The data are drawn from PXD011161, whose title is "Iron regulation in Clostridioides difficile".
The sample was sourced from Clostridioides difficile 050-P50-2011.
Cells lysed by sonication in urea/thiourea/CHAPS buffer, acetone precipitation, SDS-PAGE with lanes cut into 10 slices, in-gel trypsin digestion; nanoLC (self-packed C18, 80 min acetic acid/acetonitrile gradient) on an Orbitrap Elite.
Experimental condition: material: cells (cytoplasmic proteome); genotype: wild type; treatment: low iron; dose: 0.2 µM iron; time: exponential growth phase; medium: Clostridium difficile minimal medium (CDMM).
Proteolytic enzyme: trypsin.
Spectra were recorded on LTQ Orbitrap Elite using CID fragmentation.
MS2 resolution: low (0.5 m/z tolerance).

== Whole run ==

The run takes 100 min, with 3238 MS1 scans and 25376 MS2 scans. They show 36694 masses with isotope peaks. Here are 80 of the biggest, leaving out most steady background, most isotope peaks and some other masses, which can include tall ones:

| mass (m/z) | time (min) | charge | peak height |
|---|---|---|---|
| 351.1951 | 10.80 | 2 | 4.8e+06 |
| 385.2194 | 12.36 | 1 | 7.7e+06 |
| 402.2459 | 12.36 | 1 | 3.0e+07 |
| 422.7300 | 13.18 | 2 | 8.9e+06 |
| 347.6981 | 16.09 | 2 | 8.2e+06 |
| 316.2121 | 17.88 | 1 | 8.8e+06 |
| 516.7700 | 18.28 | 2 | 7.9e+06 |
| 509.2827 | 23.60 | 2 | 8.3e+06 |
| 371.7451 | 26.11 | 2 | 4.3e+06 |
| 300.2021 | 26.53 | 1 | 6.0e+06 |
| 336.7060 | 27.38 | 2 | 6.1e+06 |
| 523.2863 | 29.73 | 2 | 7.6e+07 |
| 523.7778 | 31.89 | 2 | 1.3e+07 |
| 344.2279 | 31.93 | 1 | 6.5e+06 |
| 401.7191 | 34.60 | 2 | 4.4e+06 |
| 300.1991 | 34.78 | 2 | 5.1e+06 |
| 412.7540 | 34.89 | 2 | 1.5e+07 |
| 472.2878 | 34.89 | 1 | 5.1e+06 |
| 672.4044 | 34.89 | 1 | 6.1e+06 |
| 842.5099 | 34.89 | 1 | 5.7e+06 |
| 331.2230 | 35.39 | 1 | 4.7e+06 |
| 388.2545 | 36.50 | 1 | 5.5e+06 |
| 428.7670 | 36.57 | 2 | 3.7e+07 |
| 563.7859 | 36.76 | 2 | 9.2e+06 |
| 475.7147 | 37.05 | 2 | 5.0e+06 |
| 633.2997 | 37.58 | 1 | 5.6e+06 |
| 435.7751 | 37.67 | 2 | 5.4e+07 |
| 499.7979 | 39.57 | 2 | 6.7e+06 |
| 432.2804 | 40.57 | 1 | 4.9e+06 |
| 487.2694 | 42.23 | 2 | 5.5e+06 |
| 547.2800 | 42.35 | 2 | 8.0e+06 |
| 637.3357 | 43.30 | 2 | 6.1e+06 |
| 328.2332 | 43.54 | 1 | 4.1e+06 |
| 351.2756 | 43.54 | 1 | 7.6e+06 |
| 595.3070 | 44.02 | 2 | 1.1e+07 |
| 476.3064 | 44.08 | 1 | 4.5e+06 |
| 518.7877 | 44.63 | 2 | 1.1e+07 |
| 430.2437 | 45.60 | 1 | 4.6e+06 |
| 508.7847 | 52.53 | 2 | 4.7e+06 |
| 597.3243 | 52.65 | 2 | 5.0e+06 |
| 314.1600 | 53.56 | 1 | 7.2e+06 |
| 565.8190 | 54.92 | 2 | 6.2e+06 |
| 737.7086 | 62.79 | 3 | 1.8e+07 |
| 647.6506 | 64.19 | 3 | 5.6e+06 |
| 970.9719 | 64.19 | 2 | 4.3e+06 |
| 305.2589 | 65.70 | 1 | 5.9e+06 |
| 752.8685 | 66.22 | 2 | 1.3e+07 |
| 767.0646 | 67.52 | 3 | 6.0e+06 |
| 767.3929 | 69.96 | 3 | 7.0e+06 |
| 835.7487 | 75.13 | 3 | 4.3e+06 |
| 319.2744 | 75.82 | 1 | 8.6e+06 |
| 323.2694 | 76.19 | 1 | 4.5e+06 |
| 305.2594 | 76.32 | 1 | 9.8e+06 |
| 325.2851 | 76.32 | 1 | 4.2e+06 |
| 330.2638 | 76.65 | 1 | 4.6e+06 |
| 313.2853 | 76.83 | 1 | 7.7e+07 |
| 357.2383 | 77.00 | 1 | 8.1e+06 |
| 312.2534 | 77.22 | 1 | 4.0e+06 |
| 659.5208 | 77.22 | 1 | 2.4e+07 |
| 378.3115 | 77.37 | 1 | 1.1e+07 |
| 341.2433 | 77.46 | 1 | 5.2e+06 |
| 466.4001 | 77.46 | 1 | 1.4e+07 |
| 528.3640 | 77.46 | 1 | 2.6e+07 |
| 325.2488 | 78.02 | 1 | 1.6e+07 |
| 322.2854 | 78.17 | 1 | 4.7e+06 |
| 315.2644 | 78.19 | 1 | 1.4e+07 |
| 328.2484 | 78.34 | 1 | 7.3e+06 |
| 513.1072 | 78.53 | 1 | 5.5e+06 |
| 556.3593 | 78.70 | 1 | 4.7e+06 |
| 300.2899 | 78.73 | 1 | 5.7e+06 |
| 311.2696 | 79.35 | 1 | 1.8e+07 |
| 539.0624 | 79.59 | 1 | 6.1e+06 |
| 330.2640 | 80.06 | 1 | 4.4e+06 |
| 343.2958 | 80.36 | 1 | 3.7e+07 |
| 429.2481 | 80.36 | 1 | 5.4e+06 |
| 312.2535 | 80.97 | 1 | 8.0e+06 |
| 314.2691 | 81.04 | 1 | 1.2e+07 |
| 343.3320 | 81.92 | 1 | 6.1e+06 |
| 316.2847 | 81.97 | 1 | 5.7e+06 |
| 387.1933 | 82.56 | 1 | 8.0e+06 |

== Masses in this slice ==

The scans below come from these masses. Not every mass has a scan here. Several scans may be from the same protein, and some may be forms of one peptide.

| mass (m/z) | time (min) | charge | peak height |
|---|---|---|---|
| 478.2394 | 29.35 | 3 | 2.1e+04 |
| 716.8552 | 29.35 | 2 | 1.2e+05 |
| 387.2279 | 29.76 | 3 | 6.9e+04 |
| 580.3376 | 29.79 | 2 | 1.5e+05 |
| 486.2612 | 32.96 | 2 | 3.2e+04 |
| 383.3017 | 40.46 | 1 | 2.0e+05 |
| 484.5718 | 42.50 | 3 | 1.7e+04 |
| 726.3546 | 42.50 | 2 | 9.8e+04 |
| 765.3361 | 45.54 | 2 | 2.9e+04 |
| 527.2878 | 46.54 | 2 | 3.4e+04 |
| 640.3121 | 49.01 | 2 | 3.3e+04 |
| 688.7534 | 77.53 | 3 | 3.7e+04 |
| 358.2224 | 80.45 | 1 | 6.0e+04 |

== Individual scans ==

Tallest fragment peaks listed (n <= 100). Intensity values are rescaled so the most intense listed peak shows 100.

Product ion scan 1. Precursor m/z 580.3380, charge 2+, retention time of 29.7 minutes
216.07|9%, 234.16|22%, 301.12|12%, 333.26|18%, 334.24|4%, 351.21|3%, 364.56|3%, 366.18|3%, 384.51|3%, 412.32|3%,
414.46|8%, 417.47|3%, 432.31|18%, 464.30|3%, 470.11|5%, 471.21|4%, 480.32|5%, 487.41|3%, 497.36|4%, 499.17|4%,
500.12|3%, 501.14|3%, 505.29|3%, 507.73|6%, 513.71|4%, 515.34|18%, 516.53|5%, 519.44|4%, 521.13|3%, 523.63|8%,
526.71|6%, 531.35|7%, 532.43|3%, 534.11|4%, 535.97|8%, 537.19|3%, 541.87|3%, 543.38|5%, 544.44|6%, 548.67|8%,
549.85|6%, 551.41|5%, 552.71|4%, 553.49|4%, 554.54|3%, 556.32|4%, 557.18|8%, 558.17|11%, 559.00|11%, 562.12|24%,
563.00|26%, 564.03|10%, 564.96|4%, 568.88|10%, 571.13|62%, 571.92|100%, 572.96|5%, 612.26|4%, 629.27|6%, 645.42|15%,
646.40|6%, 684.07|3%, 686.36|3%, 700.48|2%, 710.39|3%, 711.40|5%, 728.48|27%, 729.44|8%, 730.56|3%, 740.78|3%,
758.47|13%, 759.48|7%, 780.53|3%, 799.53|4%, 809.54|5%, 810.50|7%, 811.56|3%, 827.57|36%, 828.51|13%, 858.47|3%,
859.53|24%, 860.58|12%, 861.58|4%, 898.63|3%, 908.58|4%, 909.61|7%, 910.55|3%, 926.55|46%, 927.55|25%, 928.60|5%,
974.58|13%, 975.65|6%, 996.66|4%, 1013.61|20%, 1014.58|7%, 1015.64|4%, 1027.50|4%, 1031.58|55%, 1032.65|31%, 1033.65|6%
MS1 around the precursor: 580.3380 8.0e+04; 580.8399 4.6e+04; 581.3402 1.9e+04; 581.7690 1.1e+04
What each peak is: y2 234.16, y3 333.26, y4 432.31, y5 531.35, y6 645.42, y7 758.47, y8 859.53, y9 974.58, y10 1031.58, b3 301.12, b5 515.34, b6 629.27, b7 728.48, b8 827.57, b9 926.55, b10 1013.61, y2-H2O 216.07, b5-H2O 497.36, b7-H2O 710.39, b7-NH3 711.40, b8-H2O 809.54, b8-NH3 810.50, b9-H2O 908.58, b9-NH3 909.61, precursor-H2O^2+ 571.13, b5 13C 516.53, y5 13C 532.43, y6 13C 646.40, b7 13C 729.44, y7 13C 759.48, b8-NH3 13C 811.56, b8 13C 828.51, y8 13C 860.58, b9-NH3 13C 910.55, b9 13C 927.55, y9 13C 975.65, y10 13C 1032.65
Call: KGDTINVVVSK [very strong]
Source protein: non-specific serine/threonine protein kinase (prkC_2, A0AB74R2A2)

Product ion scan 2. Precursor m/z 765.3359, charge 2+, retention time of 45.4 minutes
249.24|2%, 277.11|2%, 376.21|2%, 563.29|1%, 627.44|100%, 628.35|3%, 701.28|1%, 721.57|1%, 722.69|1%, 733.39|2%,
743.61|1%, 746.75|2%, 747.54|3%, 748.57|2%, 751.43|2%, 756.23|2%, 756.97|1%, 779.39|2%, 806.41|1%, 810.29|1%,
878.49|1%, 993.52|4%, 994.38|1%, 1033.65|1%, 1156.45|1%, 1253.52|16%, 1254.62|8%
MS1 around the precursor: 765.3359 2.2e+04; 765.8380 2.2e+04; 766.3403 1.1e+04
What each peak is: y5 563.29, y7 779.39, y9 993.52, y11 1253.52, y11^2+ 627.44, b6 751.43, y9 13C 994.38
Call: LYPYDVSEDGDEK [very strong]
Source protein: SPFH domain-containing protein (KRQ00_001934, A0A9P4D9G8)

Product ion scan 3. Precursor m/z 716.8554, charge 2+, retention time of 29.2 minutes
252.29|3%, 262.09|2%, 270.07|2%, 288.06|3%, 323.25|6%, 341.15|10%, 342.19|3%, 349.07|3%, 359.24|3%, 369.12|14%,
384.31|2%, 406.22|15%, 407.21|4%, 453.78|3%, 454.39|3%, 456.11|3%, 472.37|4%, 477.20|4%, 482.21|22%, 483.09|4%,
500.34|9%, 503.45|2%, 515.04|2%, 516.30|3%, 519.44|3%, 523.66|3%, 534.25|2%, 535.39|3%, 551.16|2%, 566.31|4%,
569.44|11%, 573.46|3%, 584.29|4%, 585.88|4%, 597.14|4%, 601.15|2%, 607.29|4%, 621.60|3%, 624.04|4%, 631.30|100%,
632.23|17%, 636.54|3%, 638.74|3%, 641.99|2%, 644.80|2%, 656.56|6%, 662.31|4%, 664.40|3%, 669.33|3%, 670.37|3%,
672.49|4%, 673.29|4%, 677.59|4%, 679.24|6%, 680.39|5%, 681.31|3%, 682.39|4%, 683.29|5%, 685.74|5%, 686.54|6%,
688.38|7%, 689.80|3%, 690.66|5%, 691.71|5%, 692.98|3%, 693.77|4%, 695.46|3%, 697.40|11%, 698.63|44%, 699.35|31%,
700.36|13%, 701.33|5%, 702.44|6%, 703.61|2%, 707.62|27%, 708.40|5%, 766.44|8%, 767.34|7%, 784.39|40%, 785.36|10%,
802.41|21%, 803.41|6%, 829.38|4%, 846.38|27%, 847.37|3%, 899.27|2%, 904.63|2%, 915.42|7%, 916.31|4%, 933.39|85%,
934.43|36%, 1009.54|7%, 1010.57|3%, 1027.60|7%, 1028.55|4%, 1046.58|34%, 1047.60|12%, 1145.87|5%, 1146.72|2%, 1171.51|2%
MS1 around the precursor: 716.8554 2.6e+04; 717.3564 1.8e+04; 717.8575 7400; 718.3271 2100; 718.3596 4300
What each peak is: y2 262.09, y4 406.22, y5 477.20, y6 534.25, y7 631.30, y9 846.38, y10 933.39, y11 1046.58, b3 288.06, b5 500.34, b8 802.41, b11 1027.60, b13 1171.51, y6-H2O 516.30, y9-NH3 829.38, y10-H2O 915.42, b3-H2O 270.07, b4-H2O 369.12, b5-H2O 482.21, b6-H2O 569.44, b7-H2O 697.40, b8-H2O 784.39, b11-H2O 1009.54, a4 359.24, a5 472.37, precursor-H2O^2+ 707.62, y4 13C 407.21, b5-H2O 13C 483.09, y7 13C 632.23, b8 13C 803.41, y9 13C 847.37, y10-H2O 13C 916.31, y10 13C 934.43, y11 13C 1047.60
Call: EGTVLSQSPGAGSSR [very strong]
Source protein: non-specific serine/threonine protein kinase (prkC_2, A0AB74R2A2)

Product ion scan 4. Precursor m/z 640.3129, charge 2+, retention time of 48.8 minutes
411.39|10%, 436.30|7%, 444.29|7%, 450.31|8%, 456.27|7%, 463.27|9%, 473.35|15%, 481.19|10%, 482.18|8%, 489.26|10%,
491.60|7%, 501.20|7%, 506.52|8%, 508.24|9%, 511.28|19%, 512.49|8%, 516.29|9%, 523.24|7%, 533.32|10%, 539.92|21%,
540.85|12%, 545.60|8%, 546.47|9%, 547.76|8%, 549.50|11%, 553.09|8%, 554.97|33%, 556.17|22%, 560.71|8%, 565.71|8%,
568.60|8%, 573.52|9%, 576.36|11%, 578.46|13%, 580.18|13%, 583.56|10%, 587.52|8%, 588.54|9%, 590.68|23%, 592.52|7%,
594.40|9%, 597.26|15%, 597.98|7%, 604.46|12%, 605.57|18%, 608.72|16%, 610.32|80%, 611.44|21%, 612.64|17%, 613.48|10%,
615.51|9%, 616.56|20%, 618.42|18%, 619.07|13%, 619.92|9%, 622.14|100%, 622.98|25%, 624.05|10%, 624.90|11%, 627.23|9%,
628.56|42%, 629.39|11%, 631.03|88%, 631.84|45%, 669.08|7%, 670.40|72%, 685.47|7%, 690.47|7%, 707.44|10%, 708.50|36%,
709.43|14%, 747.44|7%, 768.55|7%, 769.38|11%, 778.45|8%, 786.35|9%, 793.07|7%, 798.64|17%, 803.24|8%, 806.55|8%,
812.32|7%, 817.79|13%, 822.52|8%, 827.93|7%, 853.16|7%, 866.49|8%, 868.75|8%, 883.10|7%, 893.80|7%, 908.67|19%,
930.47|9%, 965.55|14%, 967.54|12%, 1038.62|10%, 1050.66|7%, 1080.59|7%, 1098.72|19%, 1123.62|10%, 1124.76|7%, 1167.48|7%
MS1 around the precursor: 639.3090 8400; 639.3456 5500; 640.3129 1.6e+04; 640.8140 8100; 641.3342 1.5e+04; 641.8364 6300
What each peak is: y6 670.40, y7 769.38, y9 965.55, b5 511.28, b6 610.32, b11 1098.72, b7-NH3 707.44, b10-H2O 967.54, b11-H2O 1080.59, precursor-H2O^2+ 631.03, b6 13C 611.44
Call: DAQPVVNSSSIY [moderate]
Source protein: SPFH domain-containing protein (KRQ00_001934, A0A9P4D9G8), if the peptide is right

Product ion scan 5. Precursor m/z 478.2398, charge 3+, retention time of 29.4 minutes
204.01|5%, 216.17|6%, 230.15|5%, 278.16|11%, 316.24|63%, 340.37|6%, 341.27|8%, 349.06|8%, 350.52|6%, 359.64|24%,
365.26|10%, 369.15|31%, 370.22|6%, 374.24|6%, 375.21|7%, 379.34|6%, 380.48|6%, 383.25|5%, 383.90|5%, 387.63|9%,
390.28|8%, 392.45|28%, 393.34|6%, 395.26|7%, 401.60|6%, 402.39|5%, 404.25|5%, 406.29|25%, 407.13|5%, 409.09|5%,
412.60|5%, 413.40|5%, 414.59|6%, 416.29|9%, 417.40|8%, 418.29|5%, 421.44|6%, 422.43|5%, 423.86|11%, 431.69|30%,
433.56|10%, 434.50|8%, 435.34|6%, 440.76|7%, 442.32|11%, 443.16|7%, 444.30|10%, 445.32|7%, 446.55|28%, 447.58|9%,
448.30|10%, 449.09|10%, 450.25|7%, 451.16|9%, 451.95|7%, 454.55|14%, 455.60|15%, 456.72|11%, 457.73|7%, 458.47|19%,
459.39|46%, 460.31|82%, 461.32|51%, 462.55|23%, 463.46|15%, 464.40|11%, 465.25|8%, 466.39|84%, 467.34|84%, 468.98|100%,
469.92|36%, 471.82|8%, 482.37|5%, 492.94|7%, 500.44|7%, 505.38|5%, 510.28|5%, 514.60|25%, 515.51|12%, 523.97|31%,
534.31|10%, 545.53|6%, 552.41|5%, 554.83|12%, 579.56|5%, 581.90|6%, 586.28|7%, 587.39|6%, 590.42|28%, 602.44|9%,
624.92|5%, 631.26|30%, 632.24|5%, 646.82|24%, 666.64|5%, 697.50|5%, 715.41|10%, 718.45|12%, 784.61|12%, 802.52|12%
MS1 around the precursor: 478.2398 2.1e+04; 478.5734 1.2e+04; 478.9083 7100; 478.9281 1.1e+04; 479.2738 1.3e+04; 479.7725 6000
Same neutral mass as scan 3, at another charge and at about the same time. Recurring here: that scan's b5, b8, y4, y6 and y7.
What each peak is: y4 406.29, y6 534.31, y7 631.26, y7^2+ 316.24, y8 718.45, y8^2+ 359.64, y9^2+ 423.86, y11^2+ 523.97, b5 500.44, b7 715.41, b8 802.52, b11^2+ 514.60, b4-H2O 369.15, b4-H2O 13C 370.22, y4 13C 407.13, y7 13C 632.24
Call: EGTVLSQSPGAGSSR [very strong]
Source protein: non-specific serine/threonine protein kinase (prkC_2, A0AB74R2A2)

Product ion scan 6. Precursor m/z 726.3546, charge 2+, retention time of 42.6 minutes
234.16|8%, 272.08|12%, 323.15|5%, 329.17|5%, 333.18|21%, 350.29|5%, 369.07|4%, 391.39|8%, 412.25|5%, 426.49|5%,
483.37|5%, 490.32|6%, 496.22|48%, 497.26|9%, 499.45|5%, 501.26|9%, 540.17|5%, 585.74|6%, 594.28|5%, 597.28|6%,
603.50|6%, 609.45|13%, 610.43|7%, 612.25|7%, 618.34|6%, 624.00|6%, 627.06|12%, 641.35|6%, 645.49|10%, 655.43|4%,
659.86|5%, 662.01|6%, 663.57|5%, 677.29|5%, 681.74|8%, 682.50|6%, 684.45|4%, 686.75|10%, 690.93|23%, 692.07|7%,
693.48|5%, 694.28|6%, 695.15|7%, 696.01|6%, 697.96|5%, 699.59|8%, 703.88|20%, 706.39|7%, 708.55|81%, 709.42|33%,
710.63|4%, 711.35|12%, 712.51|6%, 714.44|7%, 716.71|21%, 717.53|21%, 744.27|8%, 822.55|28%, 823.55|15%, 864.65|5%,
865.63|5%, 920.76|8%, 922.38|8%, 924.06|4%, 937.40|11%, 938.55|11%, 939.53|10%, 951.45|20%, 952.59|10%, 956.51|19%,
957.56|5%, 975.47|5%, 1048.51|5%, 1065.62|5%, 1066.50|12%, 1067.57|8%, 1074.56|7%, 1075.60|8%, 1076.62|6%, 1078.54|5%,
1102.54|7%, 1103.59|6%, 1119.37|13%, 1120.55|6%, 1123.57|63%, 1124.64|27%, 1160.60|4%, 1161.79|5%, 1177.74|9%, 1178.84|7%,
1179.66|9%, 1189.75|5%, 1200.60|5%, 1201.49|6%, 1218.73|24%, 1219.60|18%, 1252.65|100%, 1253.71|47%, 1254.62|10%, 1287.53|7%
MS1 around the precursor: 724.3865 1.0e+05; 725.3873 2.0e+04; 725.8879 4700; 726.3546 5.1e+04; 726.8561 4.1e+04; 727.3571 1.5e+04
What each peak is: y2 234.16, y3 333.18, y4 496.22, y5 609.45, y7 822.55, y8 951.45, y9 1066.50, y10 1123.57, y11 1252.65, y11^2+ 627.06, y12^2+ 690.93, b3 329.17, b5 501.26, b9 956.51, b10 1119.37, b11 1218.73, y6-NH3 706.39, y9-H2O 1048.51, b4-NH3 369.07, b6-H2O 612.25, b7-H2O 711.35, b9-H2O 938.55, b10-NH3 1102.54, b11-H2O 1200.60, b11-NH3 1201.49, b12-H2O 1287.53, y4 13C 497.26, y5 13C 610.43, b7-H2O 13C 712.51, y7 13C 823.55, y8 13C 952.59, b9 13C 957.56, y9 13C 1067.57, b10-NH3 13C 1103.59, b10 13C 1120.55, y10 13C 1124.64, b11 13C 1219.60, y11 13C 1253.71
Call: AQEGDEVNLYVSK [very strong]
Source protein: non-specific serine/threonine protein kinase (prkC_2, A0AB74R2A2)

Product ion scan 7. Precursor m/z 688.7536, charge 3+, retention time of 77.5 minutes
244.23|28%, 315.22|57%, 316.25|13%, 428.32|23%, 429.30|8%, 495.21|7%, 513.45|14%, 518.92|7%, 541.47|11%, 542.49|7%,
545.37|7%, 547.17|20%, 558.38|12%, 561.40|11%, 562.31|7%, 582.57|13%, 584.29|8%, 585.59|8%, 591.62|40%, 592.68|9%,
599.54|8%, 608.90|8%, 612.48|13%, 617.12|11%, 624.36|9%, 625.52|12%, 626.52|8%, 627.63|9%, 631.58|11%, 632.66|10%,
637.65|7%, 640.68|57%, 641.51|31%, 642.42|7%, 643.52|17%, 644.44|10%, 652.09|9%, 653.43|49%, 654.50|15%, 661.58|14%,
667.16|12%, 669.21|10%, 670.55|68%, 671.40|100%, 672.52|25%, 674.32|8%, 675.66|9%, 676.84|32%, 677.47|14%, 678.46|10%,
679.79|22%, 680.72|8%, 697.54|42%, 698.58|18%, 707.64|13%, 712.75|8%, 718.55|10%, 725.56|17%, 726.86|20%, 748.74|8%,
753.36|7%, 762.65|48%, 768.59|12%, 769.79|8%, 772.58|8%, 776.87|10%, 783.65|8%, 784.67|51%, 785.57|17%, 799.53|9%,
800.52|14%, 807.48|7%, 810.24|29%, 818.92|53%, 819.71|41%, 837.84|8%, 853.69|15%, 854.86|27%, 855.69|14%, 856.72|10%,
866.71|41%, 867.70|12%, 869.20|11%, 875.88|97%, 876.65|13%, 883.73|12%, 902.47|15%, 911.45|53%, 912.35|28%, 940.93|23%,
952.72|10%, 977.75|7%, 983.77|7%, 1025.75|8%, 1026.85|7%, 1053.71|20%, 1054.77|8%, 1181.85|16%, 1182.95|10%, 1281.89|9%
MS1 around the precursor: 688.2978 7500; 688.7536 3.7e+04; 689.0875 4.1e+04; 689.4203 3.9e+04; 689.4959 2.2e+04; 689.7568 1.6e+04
What each peak is: y2 244.23, y3 315.22, y4 428.32, y5 541.47, y7 697.54, y8 784.67, y9 883.73, y15^2+ 670.55, y17^2+ 776.87, y19^2+ 854.86, y21^2+ 940.93, b6 513.45, b7 612.48, b8 725.56, b10 853.69, b11 952.72, b12 1053.71, b14 1181.85, b14^2+ 591.62, b18^2+ 762.65, b19^2+ 818.92, b20^2+ 875.88, b21^2+ 911.45, b14-H2O^2+ 582.57, b19-H2O^2+ 810.24, b20-H2O^2+ 866.71, y6 or b15^2+ 640.68, y4 13C 429.30, y7 13C 698.58, y8 13C 785.57, b12 13C 1054.77, b14 13C 1182.95
Call: IATAGVVLGAVTGAVSGVLLAPK [very strong]
Source protein: YtxH-like protein (SAMEA1710456_00254, A0AAX3GV06)

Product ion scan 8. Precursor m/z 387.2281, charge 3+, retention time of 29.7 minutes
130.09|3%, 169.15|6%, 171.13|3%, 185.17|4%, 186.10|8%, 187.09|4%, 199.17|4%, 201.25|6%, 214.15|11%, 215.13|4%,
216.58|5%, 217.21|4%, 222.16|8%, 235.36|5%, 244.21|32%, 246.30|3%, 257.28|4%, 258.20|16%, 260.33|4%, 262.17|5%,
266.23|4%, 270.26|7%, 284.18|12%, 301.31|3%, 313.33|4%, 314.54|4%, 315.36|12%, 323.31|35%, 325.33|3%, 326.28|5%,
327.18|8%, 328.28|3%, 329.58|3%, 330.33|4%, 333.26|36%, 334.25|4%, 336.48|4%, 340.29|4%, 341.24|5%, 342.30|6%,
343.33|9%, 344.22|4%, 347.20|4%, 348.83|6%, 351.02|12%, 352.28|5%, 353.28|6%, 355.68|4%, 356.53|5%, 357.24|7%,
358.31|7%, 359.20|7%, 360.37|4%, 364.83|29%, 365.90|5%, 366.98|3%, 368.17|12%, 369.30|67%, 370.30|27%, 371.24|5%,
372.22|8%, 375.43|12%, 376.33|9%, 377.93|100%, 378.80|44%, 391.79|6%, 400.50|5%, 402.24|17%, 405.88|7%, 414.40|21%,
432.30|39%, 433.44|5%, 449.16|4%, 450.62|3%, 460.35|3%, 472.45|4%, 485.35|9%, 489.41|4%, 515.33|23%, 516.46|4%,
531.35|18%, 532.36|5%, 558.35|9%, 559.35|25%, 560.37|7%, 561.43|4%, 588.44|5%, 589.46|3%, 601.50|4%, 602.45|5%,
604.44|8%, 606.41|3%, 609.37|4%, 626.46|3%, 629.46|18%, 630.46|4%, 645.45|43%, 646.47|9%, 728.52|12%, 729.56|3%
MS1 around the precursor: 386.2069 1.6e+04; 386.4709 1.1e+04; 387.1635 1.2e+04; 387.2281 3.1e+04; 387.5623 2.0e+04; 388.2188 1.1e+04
The same neutral mass as scan 1, at another charge and at about the same time. Shared peaks include that scan's b5, b6, b7, y3, y4, y5 and y6.
What each peak is: y3 333.26, y4 432.30, y5 531.35, y6 645.45, y6^2+ 323.31, b2 186.10, b4 402.24, b5 515.33, b5^2+ 258.20, b6 629.46, b6^2+ 315.36, b7 728.52, b7^2+ 364.83, b3-NH3 284.18, b8^2+ or y4-H2O 414.40, y4 13C 433.44, y5 13C 532.36, b6 13C 630.46, y6 13C 646.47, b7 13C 729.56
Call: KGDTINVVVSK [very strong]
Source protein: non-specific serine/threonine protein kinase (prkC_2, A0AB74R2A2)

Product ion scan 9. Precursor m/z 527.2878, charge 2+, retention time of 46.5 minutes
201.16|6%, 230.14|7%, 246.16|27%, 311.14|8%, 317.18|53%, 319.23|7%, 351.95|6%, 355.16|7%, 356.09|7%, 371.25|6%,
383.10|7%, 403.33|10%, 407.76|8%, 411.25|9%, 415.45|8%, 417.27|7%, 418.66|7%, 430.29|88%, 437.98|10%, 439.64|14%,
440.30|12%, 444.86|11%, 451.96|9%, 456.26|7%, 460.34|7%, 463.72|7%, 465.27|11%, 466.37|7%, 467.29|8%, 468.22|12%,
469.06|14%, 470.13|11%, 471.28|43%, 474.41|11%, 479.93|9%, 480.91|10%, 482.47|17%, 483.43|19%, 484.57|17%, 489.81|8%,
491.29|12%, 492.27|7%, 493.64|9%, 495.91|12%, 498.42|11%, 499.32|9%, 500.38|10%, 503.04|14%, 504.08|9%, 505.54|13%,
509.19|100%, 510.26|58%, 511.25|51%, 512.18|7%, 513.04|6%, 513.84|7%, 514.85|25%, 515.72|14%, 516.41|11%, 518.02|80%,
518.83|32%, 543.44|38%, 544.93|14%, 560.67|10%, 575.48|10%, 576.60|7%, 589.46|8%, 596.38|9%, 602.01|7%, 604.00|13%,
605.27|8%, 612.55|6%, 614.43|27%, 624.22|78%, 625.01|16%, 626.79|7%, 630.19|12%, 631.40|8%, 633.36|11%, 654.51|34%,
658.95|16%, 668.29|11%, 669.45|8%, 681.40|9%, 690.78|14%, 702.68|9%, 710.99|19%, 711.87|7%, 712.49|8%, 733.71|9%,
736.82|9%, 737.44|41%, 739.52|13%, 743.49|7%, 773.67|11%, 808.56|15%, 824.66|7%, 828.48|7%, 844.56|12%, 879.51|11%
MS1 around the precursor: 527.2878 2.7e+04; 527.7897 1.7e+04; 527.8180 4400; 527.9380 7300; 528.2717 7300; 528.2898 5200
What each peak is: y2 246.16, y3 317.18, y4 430.29, y5 543.44, y6 614.43, y7 743.49, b3 311.14, b4 440.30, b6 624.22, b7 737.44, b9 879.51, precursor-H2O^2+ 518.02
Call: (pyro)-QQAEAIIAAR [very strong]
Source protein: SPFH domain-containing protein (KRQ00_001934, A0A9P4D9G8)

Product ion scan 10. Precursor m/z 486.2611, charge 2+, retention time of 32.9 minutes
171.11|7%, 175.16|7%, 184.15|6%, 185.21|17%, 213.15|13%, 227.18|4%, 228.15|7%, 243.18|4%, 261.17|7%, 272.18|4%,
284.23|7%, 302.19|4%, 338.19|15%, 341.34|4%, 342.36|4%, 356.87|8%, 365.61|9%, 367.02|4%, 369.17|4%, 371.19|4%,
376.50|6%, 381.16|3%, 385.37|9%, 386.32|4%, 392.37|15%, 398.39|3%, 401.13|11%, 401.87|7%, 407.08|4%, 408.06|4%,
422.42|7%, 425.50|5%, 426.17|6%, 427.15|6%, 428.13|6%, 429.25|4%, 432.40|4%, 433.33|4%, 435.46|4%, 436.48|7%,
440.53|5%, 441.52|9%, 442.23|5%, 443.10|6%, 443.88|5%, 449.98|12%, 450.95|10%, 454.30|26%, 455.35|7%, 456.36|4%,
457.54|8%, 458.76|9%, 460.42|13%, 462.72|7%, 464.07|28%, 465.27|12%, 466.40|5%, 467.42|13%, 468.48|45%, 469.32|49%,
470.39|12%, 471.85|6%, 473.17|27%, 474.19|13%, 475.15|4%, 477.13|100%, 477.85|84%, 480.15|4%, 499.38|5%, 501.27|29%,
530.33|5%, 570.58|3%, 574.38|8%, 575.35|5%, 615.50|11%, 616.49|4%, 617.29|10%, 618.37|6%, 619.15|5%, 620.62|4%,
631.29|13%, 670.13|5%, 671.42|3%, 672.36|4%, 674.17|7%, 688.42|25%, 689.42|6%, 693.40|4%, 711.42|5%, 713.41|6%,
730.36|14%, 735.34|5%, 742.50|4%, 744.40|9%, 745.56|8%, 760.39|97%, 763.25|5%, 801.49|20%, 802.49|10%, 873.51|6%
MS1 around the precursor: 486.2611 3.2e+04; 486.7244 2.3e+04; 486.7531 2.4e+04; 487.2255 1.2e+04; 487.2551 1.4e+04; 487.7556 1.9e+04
What each peak is: y2 261.17, y4 473.17, y5 574.38, y6 688.42, y7 801.49, b2 171.11, b3 284.23, b4 398.39, b5 499.38, b7 711.42, b7-H2O 693.40, precursor-H2O^2+ 477.13, y6 13C 689.42, y7 13C 802.49
Call: GILNTPDNK [very strong]
Source protein: Na(+)/H(+) antiporter (nhaK, A0AB74Q5L9)

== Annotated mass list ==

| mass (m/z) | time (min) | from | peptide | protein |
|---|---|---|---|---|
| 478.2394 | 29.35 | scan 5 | EGTVLSQSPGAGSSR | non-specific serine/threonine protein kinase (A0AB74R2A2) |
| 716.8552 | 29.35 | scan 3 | EGTVLSQSPGAGSSR | non-specific serine/threonine protein kinase (A0AB74R2A2) |
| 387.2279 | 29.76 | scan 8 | KGDTINVVVSK | non-specific serine/threonine protein kinase (A0AB74R2A2) |
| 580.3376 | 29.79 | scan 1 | KGDTINVVVSK | non-specific serine/threonine protein kinase (A0AB74R2A2) |
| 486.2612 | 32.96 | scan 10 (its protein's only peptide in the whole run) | GILNTPDNK | nhaK (rests on one peptide) |
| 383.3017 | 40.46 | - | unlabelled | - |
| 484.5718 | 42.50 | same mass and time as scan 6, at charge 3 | AQEGDEVNLYVSK | non-specific serine/threonine protein kinase (A0AB74R2A2) |
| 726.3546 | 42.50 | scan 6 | AQEGDEVNLYVSK | non-specific serine/threonine protein kinase (A0AB74R2A2) |
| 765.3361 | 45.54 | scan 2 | LYPYDVSEDGDEK | SPFH domain-containing protein (A0A9P4D9G8) |
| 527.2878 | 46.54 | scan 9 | (pyro)-QQAEAIIAAR | SPFH domain-containing protein (A0A9P4D9G8) |
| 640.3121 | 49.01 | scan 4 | DAQPVVNSSSIY (uncertain) | SPFH domain-containing protein (A0A9P4D9G8), if the peptide is right |
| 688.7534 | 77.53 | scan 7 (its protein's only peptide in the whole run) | IATAGVVLGAVTGAVSGVLLAPK | YtxH-like protein (A0AAX3GV06) (rests on one peptide) |
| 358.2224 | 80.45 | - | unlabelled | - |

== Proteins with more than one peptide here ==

- Scans 1, 3, 5, 6 and 8: 3 peptides of non-specific serine/threonine protein kinase (prkC_2, A0AB74R2A2). These scans cover residues 463-473 and 515-542 of its 671 residues.
- Scans 2 and 9: 2 peptides of SPFH domain-containing protein (KRQ00_001934, A0A9P4D9G8). These scans cover residues 200-212 and 262-271 of its 329 residues. Scan 4 may belong here too.